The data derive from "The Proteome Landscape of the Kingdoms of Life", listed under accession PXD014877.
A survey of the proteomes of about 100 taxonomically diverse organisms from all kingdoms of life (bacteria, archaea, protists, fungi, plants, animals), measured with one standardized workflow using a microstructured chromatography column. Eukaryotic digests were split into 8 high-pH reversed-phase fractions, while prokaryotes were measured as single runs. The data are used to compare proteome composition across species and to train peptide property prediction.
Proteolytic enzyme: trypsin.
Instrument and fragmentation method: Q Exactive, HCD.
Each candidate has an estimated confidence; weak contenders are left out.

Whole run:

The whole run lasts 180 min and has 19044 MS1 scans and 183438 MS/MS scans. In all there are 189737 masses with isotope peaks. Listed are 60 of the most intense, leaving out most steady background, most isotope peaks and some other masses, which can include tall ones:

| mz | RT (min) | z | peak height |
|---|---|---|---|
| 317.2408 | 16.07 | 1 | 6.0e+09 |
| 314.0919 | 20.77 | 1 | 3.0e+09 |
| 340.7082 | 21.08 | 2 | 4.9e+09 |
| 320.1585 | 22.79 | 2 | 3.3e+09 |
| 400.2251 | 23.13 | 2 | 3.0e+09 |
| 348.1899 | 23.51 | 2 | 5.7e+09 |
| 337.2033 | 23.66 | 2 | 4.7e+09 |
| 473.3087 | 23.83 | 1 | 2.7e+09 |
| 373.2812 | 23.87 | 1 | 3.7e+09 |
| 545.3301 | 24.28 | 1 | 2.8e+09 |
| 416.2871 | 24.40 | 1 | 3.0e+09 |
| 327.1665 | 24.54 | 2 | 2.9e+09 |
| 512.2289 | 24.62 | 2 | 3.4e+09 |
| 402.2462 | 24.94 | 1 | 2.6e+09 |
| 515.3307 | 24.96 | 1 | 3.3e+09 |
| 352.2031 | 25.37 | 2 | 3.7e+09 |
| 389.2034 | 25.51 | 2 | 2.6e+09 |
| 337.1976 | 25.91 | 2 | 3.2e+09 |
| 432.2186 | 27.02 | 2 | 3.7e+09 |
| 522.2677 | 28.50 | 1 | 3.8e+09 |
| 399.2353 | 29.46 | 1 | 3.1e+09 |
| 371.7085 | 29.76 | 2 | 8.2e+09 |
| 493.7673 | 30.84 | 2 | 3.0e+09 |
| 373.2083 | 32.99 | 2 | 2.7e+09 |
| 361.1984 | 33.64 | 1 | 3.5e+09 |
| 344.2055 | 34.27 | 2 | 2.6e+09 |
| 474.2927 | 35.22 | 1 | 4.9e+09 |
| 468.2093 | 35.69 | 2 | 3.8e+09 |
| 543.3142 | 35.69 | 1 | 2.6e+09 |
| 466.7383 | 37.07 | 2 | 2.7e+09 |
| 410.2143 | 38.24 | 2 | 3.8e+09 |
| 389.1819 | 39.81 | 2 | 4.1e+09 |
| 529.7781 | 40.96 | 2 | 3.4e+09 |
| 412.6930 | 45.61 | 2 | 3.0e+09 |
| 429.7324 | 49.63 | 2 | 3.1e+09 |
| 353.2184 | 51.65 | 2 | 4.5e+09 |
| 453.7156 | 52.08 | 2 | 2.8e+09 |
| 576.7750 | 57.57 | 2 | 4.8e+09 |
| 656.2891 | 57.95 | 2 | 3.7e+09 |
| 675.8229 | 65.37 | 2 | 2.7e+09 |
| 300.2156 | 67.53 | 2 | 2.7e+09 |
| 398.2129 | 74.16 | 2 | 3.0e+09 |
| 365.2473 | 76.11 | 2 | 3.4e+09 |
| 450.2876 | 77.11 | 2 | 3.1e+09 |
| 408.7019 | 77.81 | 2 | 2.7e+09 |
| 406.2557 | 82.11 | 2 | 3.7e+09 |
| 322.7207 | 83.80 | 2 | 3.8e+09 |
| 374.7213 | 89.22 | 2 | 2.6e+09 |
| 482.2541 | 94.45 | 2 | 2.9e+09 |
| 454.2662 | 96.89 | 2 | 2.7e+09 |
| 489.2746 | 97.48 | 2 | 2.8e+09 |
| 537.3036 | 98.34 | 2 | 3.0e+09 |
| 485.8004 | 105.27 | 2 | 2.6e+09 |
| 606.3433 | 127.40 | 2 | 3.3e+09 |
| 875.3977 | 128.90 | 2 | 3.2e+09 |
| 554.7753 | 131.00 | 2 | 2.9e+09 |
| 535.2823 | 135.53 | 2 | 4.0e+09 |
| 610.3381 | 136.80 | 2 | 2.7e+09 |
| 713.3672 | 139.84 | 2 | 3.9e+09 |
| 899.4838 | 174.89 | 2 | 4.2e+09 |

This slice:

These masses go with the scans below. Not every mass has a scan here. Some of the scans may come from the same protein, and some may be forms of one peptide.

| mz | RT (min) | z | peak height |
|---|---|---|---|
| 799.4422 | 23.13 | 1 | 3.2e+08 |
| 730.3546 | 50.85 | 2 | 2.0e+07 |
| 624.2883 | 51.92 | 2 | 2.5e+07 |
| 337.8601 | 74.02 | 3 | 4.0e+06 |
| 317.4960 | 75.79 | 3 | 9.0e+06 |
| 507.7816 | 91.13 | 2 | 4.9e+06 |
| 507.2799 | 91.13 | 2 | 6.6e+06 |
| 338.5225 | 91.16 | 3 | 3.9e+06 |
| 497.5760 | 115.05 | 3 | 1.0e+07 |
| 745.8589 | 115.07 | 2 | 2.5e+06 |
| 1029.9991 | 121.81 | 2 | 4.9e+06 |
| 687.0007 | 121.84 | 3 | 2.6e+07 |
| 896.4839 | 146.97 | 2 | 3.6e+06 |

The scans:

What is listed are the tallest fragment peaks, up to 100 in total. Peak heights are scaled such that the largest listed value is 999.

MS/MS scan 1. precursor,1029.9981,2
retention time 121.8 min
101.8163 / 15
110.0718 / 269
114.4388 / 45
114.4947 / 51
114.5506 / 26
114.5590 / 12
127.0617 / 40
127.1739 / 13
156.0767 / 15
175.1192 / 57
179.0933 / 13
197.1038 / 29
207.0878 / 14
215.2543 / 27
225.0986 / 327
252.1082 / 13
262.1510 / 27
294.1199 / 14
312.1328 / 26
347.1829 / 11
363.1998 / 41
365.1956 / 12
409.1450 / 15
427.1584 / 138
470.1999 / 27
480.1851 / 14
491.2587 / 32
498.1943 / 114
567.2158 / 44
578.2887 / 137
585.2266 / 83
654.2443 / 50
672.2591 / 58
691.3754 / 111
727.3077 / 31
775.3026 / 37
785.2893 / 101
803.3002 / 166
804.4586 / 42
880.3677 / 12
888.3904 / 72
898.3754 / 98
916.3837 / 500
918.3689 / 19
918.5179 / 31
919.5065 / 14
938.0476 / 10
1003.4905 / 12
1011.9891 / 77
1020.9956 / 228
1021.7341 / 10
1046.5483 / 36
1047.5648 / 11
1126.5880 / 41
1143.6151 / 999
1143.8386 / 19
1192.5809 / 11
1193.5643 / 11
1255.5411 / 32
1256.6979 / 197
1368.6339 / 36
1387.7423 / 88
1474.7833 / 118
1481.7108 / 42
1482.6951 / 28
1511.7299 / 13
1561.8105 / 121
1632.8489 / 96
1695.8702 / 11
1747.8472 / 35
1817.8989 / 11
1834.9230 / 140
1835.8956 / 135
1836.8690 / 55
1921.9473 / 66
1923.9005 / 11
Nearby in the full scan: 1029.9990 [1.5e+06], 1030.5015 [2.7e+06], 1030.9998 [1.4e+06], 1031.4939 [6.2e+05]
Assignment: HSSDASSMLPQNILSQTSR (99%)
Peaks accounted for: {"imm. H": 110.0718, "y1": 175.1192, "a2": 197.1038, "b2-H2O": 207.0878, "b2": 225.0986, "y2": 262.1510, "b3-H2O": 294.1199, "b3": 312.1328, "y3": 363.1998, "b4-H2O": 409.1450, "b4": 427.1584, "a5": 470.1999, "b5-H2O": 480.1851, "y4": 491.2587, "b5": 498.1943, "b6-H2O": 567.2158, "y5": 578.2887, "b6": 585.2266, "b7-H2O": 654.2443, "b7": 672.2591, "y6": 691.3754, "a8": 775.3026, "b8-H2O": 785.2893, "b8": 803.3002, "y7": 804.4586, "a9": 888.3904, "b9-H2O": 898.3754, "b9": 916.3837, "precursor-H2O^2+": 1020.9956, "y9": 1046.5483, "y10-NH3": 1126.5880, "y10": 1143.6151, "b12": 1255.5411, "y11": 1256.6979, "b13": 1368.6339, "y12": 1387.7423, "y13": 1474.7833, "b14": 1481.7108, "y14": 1561.8105, "y15": 1632.8489, "y16": 1747.8472, "y17-NH3": 1817.8989, "y17": 1834.9230, "y18": 1921.9473}

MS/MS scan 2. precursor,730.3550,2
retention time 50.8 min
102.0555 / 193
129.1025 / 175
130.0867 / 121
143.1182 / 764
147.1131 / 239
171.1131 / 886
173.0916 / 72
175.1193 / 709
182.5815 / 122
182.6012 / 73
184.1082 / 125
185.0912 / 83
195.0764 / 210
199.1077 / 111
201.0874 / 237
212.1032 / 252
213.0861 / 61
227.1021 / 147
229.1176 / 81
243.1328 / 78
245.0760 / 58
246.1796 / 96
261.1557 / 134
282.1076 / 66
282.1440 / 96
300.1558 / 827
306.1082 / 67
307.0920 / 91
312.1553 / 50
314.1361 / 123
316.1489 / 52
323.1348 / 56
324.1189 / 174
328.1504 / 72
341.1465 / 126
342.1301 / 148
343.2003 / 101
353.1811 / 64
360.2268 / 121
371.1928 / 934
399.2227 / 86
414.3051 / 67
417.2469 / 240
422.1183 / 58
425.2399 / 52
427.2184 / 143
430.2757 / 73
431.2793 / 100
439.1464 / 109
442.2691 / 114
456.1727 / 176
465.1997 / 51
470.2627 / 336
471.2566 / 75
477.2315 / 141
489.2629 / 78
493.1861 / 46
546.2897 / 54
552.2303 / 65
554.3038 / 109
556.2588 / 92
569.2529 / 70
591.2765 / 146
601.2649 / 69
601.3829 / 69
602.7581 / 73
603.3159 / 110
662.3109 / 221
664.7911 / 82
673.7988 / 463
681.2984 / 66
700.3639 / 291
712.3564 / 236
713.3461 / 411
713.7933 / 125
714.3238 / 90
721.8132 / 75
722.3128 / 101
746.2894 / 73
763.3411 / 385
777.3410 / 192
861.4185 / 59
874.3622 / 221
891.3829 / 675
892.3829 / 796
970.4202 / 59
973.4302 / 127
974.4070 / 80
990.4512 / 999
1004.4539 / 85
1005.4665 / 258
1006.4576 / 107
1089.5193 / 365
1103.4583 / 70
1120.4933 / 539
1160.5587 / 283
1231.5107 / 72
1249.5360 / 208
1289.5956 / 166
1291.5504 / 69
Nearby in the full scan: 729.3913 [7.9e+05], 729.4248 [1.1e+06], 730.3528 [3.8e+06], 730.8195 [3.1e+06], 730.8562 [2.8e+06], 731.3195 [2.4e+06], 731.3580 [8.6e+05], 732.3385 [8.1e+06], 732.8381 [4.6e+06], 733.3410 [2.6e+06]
Assignment: AVEAVVNDANSENK (99%)
Peaks accounted for: {"imm. E": 102.0555, "y1-H2O": 129.1025, "y1-NH3": 130.0867, "a2": 143.1182, "y1": 147.1131, "b2": 171.1131, "EA-CO internal": 173.0916, "EA internal": 201.0874, "VE internal": 229.1176, "y2": 261.1557, "b3-H2O": 282.1440, "b3": 300.1558, "a4": 343.2003, "b4-H2O": 353.1811, "b4": 371.1928, "VEAV internal": 399.2227, "a5": 442.2691, "b5": 470.2627, "y4": 477.2315, "y5": 591.2765, "y6": 662.3109, "y7": 777.3410, "y8-NH3": 874.3622, "y8": 891.3829, "y9-NH3": 973.4302, "y9": 990.4512, "y10": 1089.5193, "y11": 1160.5587, "y12": 1289.5956}

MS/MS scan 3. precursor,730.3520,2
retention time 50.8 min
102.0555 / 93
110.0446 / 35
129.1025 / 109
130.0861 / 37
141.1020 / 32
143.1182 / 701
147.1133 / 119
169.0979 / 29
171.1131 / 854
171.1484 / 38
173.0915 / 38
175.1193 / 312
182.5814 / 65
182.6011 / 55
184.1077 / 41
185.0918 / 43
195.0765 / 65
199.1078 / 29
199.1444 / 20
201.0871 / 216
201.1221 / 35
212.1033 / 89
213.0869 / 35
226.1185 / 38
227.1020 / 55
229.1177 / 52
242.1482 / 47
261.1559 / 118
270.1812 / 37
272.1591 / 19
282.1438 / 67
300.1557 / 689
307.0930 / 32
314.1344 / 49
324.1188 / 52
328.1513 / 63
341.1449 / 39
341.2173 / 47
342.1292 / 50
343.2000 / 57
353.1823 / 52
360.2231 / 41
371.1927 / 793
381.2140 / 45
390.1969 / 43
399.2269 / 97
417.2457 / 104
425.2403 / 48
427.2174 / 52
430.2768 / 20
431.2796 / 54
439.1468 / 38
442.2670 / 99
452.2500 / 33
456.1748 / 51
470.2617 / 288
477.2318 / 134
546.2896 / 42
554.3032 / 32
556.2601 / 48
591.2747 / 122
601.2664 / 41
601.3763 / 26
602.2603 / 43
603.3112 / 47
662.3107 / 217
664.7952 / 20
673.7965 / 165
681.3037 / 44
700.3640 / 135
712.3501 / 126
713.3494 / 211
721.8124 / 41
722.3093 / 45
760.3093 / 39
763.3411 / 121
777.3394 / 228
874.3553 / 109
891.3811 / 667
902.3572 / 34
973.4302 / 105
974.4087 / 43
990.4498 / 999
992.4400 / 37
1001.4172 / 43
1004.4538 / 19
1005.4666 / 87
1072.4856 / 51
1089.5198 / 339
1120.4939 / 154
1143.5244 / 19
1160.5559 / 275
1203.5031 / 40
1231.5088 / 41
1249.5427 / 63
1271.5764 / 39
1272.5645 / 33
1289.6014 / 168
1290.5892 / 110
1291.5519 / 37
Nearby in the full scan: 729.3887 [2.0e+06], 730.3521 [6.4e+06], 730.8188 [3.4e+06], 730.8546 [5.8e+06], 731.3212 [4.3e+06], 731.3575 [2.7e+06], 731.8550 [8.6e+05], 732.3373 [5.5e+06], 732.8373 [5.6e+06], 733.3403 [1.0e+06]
Same precursor as scan 2 and at about the same time. The peaks in common include scan 2's y5, y6, y7, y8, y9, y10, y11 and y12.
Assignment: AVEAVVNDANSENK (99%)
Peaks accounted for: {"imm. E": 102.0555, "y1-H2O": 129.1025, "y1-NH3": 130.0861, "a2": 143.1182, "y1": 147.1133, "b2": 171.1131, "VV-CO internal": 171.1484, "EA-CO internal": 173.0915, "VV internal": 199.1444, "EA internal": 201.0871, "VE-CO internal": 201.1221, "VE internal": 229.1177, "y2": 261.1559, "AVV internal": 270.1812, "a3": 272.1591, "b3-H2O": 282.1438, "b3": 300.1557, "a4": 343.2000, "b4-H2O": 353.1823, "b4": 371.1927, "y3": 390.1969, "VEAV internal": 399.2269, "a5": 442.2670, "b5-H2O": 452.2500, "b5": 470.2617, "y4": 477.2318, "y5": 591.2747, "y6": 662.3107, "y7-NH3": 760.3093, "y7": 777.3394, "y8-NH3": 874.3553, "y8": 891.3811, "y9-NH3": 973.4302, "y9": 990.4498, "y10-NH3": 1072.4856, "y10": 1089.5198, "y11-NH3": 1143.5244, "y11": 1160.5559, "y12-NH3": 1272.5645, "y12": 1289.6014}

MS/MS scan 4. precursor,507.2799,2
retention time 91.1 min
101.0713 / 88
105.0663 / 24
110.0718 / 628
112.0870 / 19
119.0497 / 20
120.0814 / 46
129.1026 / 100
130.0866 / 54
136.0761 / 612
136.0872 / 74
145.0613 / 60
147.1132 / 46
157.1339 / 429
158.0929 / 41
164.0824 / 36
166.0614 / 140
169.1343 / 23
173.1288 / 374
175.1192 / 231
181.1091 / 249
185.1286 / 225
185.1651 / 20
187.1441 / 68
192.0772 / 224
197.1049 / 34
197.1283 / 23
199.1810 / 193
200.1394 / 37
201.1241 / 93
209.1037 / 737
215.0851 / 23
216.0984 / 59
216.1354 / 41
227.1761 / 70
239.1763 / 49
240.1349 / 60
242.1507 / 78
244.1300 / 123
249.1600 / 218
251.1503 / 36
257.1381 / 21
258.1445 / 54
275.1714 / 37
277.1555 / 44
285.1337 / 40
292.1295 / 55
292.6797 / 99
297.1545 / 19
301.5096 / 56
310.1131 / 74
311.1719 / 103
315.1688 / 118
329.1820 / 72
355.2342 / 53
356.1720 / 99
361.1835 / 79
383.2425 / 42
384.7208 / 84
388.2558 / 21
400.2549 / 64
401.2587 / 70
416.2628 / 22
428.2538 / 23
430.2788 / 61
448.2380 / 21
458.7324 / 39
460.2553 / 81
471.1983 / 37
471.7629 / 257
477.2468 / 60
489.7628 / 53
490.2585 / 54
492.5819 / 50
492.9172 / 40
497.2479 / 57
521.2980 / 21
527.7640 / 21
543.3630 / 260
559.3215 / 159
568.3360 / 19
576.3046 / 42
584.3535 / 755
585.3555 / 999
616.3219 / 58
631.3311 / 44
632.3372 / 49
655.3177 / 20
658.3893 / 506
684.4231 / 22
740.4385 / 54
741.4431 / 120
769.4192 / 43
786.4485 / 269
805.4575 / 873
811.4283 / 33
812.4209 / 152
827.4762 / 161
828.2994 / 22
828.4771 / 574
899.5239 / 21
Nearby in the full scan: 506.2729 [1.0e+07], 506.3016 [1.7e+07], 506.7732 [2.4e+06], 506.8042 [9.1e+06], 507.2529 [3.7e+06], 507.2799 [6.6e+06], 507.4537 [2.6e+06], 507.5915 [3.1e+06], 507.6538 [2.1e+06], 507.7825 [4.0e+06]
Assignment: AHFDLALAR (99%)
Peaks accounted for: {"imm. H": 110.0718, "imm. R-NH3": 112.0870, "imm. F": 120.0814, "y1-NH3": 158.0929, "y1": 175.1192, "a2": 181.1091, "b2": 209.1037, "b3": 356.1720, "y4": 430.2788, "b4": 471.1983, "y8^2+": 471.7629, "y5": 543.3630, "b6": 655.3177, "y6": 658.3893, "y7": 805.4575}

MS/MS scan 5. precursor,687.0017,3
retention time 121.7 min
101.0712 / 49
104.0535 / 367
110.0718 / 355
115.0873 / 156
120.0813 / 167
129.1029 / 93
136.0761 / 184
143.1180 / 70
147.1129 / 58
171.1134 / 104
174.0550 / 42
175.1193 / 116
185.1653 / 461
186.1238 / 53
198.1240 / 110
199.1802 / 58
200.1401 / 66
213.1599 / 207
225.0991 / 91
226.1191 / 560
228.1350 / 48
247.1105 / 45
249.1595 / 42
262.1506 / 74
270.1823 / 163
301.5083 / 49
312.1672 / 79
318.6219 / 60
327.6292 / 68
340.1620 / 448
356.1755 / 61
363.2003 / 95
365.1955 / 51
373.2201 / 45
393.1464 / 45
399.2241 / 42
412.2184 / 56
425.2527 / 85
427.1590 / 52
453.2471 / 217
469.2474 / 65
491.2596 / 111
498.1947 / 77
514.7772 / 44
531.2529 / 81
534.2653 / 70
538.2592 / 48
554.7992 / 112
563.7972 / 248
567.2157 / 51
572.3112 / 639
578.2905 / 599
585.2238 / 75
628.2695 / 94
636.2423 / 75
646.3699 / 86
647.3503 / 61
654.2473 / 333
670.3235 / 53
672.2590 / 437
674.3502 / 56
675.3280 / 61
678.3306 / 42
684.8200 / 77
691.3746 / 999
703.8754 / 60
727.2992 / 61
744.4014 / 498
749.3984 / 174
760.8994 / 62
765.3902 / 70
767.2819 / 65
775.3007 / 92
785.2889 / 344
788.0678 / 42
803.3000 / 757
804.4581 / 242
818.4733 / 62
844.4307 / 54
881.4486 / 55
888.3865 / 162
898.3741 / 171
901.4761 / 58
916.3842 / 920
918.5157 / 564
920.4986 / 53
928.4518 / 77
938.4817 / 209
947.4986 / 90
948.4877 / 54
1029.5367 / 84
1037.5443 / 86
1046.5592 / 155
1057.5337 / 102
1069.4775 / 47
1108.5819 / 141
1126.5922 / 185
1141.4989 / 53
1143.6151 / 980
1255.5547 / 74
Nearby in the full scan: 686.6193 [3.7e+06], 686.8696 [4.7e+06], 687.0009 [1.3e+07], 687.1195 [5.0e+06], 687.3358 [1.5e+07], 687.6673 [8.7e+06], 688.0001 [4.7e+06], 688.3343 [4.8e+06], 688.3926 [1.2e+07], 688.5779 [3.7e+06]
The same neutral mass as scan 1, in a different charge state and at about the same time. The peaks in common include that scan's y2, y3, y4, y5, y6, y7, y9 and y10.
Assignment: HSSDASSMLPQNILSQTSR (99%)
Peaks accounted for: {"imm. Q": 101.0712, "imm. M": 104.0535, "imm. H": 110.0718, "y1": 175.1193, "PQ-CO internal": 198.1240, "NI-CO internal": 200.1401, "b2": 225.0991, "PQ internal": 226.1191, "NI internal": 228.1350, "y2": 262.1506, "b7-H2O^2+": 327.6292, "PQN internal": 340.1620, "y3": 363.2003, "b8-H2O^2+": 393.1464, "b4": 427.1590, "LPQN internal": 453.2471, "y4": 491.2596, "b5": 498.1947, "y9-H2O^2+": 514.7772, "y10-NH3^2+": 563.7972, "b6-H2O": 567.2157, "y10^2+": 572.3112, "y5": 578.2905, "b6": 585.2238, "b12^2+": 628.2695, "b7-H2O": 654.2473, "b7": 672.2590, "y6-NH3": 674.3502, "b13^2+": 684.8200, "y6": 691.3746, "a8": 775.3007, "b8-H2O": 785.2889, "b8": 803.3000, "y7": 804.4581, "a9": 888.3865, "b9-H2O": 898.3741, "y8-NH3": 901.4761, "b9": 916.3842, "y9-NH3": 1029.5367, "y9": 1046.5592, "y10-NH3": 1126.5922, "b11": 1141.4989, "y10": 1143.6151}

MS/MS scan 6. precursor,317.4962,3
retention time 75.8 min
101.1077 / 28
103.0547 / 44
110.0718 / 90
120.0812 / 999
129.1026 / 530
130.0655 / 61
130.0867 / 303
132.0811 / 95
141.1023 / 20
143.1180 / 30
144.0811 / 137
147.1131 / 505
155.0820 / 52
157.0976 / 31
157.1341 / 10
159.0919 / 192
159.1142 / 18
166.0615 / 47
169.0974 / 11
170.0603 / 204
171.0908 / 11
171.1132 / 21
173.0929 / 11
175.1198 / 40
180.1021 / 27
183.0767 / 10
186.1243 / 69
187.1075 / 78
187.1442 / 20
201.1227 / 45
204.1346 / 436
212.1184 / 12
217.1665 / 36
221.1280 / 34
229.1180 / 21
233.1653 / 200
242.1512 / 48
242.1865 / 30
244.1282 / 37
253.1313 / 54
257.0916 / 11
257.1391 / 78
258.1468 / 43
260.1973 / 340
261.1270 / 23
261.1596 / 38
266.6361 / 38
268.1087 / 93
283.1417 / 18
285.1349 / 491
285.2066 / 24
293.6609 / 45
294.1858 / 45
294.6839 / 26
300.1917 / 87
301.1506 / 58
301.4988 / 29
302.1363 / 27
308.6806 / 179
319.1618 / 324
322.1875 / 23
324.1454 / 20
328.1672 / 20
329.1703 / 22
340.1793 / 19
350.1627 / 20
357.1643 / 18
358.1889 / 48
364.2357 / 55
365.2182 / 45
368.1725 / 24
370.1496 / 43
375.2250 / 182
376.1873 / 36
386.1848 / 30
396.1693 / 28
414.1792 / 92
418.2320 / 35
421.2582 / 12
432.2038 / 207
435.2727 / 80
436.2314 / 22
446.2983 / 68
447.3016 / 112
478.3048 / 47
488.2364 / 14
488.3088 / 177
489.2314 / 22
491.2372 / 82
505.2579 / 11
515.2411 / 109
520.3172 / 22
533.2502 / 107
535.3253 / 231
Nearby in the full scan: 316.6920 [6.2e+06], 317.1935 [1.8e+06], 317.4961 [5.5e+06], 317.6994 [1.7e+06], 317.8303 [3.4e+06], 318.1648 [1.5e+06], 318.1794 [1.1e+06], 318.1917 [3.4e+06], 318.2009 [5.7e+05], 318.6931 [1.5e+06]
Assignment: KESTSVDK[+57.0215] (70%) / KESTSVD[+57.0215]K (5%) / something else (25%)
Peaks accounted for, assuming the first: {"a1": 101.1077, "b3^2+": 173.0929, "y1-H2O": 186.1243, "y1-NH3": 187.1075, "y1": 204.1346, "y4-H2O^2+": 244.1282, "y4^2+": 253.1313, "b2": 258.1468, "y2-H2O": 301.1506, "y2-NH3": 302.1363, "y2": 319.1618, "y3": 418.2320, "y4-NH3": 488.2364, "y4": 505.2579, "b5-H2O": 515.2411, "b5": 533.2502}

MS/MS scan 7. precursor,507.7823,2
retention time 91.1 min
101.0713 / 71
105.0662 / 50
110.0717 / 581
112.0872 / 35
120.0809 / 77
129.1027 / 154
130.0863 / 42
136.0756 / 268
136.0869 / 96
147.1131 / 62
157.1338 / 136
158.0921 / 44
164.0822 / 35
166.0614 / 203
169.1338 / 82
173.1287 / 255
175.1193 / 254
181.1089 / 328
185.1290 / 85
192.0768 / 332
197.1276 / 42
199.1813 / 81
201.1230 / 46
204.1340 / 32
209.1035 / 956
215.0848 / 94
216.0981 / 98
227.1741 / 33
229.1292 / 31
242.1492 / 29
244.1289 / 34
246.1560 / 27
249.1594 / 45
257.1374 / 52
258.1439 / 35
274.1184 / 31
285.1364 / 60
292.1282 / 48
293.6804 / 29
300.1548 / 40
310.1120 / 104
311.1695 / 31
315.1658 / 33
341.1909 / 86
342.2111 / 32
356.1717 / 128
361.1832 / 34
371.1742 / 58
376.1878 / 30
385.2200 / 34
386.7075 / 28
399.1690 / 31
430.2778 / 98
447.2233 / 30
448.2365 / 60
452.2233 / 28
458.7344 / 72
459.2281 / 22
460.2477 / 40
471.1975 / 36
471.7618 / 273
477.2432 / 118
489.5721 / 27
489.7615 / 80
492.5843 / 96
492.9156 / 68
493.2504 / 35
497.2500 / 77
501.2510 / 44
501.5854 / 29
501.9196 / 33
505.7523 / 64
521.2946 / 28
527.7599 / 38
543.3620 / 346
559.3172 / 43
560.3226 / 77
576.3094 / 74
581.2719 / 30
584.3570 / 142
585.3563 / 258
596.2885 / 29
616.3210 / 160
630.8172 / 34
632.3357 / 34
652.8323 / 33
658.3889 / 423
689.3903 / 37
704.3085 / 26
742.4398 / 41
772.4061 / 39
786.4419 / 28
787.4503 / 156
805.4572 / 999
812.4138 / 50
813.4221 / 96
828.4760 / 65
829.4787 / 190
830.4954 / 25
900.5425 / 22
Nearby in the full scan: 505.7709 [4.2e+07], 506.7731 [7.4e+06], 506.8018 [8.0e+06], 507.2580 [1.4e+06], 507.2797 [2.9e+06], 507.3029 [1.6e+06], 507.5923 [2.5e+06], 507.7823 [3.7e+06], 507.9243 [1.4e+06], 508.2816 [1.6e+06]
Assignment: AHFDLALAR at M+1 (99%)
Peaks accounted for: {"imm. H": 110.0717, "imm. R-NH3": 112.0872, "imm. F": 120.0809, "LA-CO internal": 157.1338, "y1-NH3": 158.0921, "y1": 175.1193, "a2": 181.1089, "LA internal": 185.1290, "b2": 209.1035, "y2-NH3": 229.1292, "y2": 246.1560, "HF-CO internal": 257.1374, "HF internal": 285.1364, "DLA internal": 300.1548, "y3-NH3": 342.2111, "b3": 356.1717, "FDL internal": 376.1878, "y4": 430.2778, "FDLA internal": 447.2233, "b4": 471.1975, "y8^2+": 471.7618, "y5": 543.3620, "y6": 658.3889, "y7-H2O": 787.4503, "y7": 805.4572}

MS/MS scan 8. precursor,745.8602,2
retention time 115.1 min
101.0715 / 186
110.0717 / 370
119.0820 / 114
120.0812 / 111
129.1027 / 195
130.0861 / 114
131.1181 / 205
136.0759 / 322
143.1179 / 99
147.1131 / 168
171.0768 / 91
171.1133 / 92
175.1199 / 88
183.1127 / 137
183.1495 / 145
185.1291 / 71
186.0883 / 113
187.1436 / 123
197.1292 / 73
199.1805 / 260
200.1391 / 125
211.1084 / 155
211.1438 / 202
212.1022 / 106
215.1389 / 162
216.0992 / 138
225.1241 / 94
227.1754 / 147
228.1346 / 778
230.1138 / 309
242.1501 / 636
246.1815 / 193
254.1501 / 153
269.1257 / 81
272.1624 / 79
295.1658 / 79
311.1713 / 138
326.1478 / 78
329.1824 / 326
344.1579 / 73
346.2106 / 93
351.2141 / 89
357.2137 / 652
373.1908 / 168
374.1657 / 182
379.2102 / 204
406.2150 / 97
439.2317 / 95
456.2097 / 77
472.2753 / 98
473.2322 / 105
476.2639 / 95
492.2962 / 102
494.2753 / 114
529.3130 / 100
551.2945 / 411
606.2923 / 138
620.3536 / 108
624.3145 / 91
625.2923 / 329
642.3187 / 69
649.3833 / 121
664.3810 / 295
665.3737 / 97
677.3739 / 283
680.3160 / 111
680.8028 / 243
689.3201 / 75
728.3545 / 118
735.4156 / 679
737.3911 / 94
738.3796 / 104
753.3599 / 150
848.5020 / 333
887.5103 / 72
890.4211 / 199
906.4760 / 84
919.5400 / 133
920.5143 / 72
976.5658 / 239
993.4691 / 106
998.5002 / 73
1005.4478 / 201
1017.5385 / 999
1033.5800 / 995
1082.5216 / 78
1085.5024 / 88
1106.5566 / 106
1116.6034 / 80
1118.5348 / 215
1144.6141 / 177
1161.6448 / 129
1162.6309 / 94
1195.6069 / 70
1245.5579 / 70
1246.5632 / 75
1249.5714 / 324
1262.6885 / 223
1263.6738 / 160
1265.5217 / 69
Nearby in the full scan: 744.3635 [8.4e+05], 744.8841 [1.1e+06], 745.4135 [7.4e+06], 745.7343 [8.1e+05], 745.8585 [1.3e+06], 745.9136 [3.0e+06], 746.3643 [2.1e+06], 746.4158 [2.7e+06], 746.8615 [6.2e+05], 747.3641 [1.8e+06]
Assignment: LQMLDHFAEC[+57.0215]VK (99%)
Peaks accounted for: {"imm. Q": 101.0715, "imm. H": 110.0717, "imm. F": 120.0812, "y1-H2O": 129.1027, "y1-NH3": 130.0861, "y1": 147.1131, "b2-NH3": 225.1241, "b2": 242.1501, "y2": 246.1815, "b3": 373.1908, "y3": 406.2150, "y5": 606.2923, "y10^2+": 625.2923, "y11-H2O^2+": 680.3160, "y11-NH3^2+": 680.8028, "y11^2+": 689.3201, "y6": 753.3599, "y7": 890.4211, "y8": 1005.4478, "b9": 1085.5024, "y9": 1118.5348, "y10": 1249.5714}

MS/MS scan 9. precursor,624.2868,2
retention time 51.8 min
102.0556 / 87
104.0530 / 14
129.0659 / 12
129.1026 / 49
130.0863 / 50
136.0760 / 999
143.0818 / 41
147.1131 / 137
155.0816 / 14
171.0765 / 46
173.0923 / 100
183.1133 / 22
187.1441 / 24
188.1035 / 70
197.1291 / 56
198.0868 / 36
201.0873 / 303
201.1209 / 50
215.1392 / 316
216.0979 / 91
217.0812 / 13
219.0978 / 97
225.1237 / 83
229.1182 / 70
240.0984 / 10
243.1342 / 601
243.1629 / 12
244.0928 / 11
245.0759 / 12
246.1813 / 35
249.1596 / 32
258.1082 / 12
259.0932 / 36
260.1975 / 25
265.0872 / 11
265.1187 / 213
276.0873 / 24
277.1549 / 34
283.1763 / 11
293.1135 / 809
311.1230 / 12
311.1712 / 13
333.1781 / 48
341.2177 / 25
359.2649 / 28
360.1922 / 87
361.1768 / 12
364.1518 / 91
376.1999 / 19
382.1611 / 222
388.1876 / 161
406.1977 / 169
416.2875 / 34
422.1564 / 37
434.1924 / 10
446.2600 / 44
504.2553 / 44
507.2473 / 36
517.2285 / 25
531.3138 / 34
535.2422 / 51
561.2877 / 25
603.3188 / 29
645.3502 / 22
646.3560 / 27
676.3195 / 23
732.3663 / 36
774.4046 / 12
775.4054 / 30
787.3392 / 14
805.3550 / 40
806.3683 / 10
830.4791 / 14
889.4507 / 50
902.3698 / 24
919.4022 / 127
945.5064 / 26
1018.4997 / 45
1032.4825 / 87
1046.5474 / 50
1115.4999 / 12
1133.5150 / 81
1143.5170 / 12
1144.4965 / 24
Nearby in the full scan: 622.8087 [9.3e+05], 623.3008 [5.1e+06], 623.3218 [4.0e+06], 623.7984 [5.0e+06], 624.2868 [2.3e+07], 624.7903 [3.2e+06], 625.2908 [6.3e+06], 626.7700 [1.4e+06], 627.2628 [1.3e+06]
Assignment: NTLNEDDIGEK (90%)
Peaks accounted for: {"imm. E": 102.0556, "y1-H2O": 129.1026, "y1-NH3": 130.0863, "y1": 147.1131, "a2": 188.1035, "b2-H2O": 198.0868, "b2": 216.0979, "b3-H2O": 311.1712, "y3": 333.1781, "y4": 446.2600, "y5": 561.2877, "y6": 676.3195, "y7-H2O": 787.3392, "y7": 805.3550, "y8-NH3": 902.3698, "y8": 919.4022, "y9": 1032.4825, "y10": 1133.5150}

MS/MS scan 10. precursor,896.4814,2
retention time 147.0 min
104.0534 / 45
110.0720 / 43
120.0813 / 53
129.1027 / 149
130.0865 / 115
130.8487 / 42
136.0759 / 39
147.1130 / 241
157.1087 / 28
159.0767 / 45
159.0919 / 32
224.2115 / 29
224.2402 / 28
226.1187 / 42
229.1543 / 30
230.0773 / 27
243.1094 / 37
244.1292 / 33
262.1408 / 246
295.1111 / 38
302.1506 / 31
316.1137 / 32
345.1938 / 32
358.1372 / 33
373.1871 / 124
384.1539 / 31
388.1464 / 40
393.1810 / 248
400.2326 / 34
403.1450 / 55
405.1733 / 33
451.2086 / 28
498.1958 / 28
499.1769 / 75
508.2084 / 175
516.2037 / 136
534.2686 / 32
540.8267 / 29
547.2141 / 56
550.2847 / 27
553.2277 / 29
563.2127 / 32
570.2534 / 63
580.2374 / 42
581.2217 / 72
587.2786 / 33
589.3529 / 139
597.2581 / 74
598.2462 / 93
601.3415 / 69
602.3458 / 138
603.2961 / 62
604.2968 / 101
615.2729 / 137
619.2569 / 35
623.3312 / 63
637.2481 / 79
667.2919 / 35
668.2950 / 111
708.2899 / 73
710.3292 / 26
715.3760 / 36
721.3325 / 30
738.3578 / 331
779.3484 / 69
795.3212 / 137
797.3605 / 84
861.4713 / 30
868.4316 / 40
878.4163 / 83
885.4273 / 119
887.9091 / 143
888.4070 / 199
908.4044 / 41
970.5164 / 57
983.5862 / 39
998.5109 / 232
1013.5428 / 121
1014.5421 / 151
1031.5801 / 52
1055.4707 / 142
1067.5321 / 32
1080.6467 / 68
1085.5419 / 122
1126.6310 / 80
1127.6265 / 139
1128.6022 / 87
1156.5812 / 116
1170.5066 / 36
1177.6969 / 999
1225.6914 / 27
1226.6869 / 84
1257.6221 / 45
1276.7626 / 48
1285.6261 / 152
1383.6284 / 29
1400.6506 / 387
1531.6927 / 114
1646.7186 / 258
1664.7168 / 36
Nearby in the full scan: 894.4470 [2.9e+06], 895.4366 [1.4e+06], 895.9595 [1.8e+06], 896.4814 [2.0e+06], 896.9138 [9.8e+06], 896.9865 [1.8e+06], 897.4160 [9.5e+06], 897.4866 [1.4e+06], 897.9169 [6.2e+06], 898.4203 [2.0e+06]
Assignment: SADNQVPPPVSAALQGIK (90%)
Peaks accounted for: {"y1-H2O": 129.1027, "y1-NH3": 130.0865, "y1": 147.1130, "b2": 159.0767, "DNQ internal": 358.1372, "b4": 388.1464, "b5-H2O": 498.1958, "b5-NH3": 499.1769, "b5": 516.2037, "y11^2+": 540.8267, "a6": 587.2786, "y12^2+": 589.3529, "b6-H2O": 597.2581, "b6-NH3": 598.2462, "b6": 615.2729, "y10": 983.5862, "y11": 1080.6467, "y12": 1177.6969, "y13": 1276.7626}
Probably mixed in: ETGNYVIGQILSDQPR (2+, m/z 895.46): y3 400.2326, y6 715.3760, y9 1013.5428, y11 1225.6914

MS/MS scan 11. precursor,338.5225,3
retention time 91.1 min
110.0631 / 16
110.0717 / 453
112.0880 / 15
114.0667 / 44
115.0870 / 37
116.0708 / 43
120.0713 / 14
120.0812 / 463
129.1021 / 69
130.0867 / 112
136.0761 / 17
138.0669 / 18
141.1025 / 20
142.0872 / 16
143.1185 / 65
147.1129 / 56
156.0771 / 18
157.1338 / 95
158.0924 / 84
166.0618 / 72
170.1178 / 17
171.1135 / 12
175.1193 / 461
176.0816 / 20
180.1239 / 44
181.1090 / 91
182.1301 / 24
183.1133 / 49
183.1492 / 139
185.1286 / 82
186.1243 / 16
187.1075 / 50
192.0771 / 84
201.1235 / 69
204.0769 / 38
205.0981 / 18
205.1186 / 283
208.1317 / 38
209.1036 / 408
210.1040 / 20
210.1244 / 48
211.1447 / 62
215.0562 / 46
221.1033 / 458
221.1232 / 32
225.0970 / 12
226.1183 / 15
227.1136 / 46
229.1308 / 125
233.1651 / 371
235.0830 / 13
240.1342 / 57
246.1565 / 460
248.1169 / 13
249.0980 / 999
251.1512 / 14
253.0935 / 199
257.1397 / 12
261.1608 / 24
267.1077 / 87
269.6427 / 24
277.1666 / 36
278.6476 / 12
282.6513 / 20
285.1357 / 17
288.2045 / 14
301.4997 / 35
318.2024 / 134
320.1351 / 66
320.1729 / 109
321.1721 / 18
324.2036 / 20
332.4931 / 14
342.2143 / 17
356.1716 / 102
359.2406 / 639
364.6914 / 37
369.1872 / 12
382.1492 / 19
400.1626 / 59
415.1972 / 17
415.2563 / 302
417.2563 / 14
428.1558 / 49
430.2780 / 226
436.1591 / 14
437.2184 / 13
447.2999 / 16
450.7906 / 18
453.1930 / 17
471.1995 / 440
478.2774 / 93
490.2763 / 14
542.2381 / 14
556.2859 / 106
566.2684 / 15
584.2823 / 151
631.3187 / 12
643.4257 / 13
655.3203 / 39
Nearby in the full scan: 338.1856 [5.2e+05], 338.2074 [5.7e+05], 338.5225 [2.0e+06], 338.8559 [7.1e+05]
The same neutral mass as scan 4, in a different charge state and at about the same time. Recurring here: that scan's b2, b3, b4, b6, y1 and y4.
Assignment: AHFDLALAR (99%)
Peaks accounted for: {"imm. H": 110.0717, "imm. R-NH3": 112.0880, "imm. F": 120.0812, "LA-CO internal": 157.1338, "y1-NH3": 158.0924, "y1": 175.1193, "y3^2+": 180.1239, "a2": 181.1090, "LA internal": 185.1286, "b2": 209.1036, "y2-NH3": 229.1308, "y2": 246.1565, "HF-CO internal": 257.1397, "HF internal": 285.1357, "y3-NH3": 342.2143, "b3": 356.1716, "y3": 359.2406, "HFD internal": 400.1626, "y4": 430.2780, "b4-H2O": 453.1930, "b4": 471.1995, "a5": 556.2859, "b5-H2O": 566.2684, "b5": 584.2823, "b6": 655.3203}

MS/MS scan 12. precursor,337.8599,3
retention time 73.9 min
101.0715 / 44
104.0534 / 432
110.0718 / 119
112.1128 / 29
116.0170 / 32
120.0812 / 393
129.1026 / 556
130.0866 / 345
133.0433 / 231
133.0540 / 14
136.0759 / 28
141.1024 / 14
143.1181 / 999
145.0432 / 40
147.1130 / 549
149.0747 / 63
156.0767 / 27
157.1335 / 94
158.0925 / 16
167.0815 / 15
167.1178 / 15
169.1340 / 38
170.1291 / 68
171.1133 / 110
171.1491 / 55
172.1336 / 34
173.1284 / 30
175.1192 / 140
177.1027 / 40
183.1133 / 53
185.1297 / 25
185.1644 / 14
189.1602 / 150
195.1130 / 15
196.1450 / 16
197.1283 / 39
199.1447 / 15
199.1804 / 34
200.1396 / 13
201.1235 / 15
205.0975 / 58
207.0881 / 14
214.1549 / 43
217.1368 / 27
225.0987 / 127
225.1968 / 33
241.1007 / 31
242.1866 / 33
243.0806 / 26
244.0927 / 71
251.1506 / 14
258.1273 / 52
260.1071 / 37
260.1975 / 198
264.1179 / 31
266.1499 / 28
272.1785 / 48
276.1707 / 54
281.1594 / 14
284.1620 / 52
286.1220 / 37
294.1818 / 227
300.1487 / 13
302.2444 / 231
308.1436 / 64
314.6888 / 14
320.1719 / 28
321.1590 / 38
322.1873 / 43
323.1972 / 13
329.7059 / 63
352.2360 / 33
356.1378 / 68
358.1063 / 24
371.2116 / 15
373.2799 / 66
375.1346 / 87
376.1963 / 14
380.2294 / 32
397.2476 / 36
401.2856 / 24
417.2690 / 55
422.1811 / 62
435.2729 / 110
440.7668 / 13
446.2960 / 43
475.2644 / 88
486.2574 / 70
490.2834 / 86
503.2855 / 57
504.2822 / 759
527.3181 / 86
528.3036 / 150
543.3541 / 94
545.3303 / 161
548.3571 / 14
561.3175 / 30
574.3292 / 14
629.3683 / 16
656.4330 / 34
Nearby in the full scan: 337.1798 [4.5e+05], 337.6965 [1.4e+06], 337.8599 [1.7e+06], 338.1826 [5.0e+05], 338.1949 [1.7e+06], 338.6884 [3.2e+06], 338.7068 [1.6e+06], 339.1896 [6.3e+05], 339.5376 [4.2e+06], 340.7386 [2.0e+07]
Assignment: MSHIPSVIK (99%)
Peaks accounted for: {"imm. M": 104.0534, "imm. H": 110.0718, "y1-H2O": 129.1026, "y1-NH3": 130.0866, "y1": 147.1130, "y2-H2O": 242.1866, "y2": 260.1975, "PSV-H2O internal": 266.1499, "y5^2+": 272.1785, "PSV internal": 284.1620, "y8^3+": 294.1818, "b3": 356.1378, "y7^2+": 397.2476, "y8^2+": 440.7668, "y4": 446.2960, "y5": 543.3541, "y6": 656.4330}

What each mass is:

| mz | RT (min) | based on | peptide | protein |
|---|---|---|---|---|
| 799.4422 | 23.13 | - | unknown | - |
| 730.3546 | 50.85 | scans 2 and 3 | AVEAVVNDANSENK | HEATR5B |
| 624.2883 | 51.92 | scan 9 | NTLNEDDIGEK | HEATR5B |
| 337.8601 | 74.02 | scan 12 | MSHIPSVIK | HEATR5B |
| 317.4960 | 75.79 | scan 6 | KESTSVDK[+57.0215] (uncertain) | WAC, if the peptide is right |
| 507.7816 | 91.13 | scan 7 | AHFDLALAR at M+1 | HEATR5B |
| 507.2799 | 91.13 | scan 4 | AHFDLALAR | HEATR5B |
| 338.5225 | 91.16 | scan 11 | AHFDLALAR | HEATR5B |
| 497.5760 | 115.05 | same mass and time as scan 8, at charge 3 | LQMLDHFAEC[+57.0215]VK | HEATR5B |
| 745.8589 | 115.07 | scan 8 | LQMLDHFAEC[+57.0215]VK | HEATR5B |
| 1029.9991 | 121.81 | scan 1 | HSSDASSMLPQNILSQTSR | WAC |
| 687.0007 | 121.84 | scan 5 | HSSDASSMLPQNILSQTSR | WAC |
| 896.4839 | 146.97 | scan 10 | SADNQVPPPVSAALQGIK | HEATR5B |

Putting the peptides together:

- Scans 2, 3, 4, 7, 8, 9, 10, 11 and 12: 6 peptides of HEAT repeat-containing protein 5B (HEATR5B, E1C8J1). These scans cover residues 391-404, 648-656, 801-812, 1268-1276, 1683-1693 and 1799-1816 of its 2073 residues.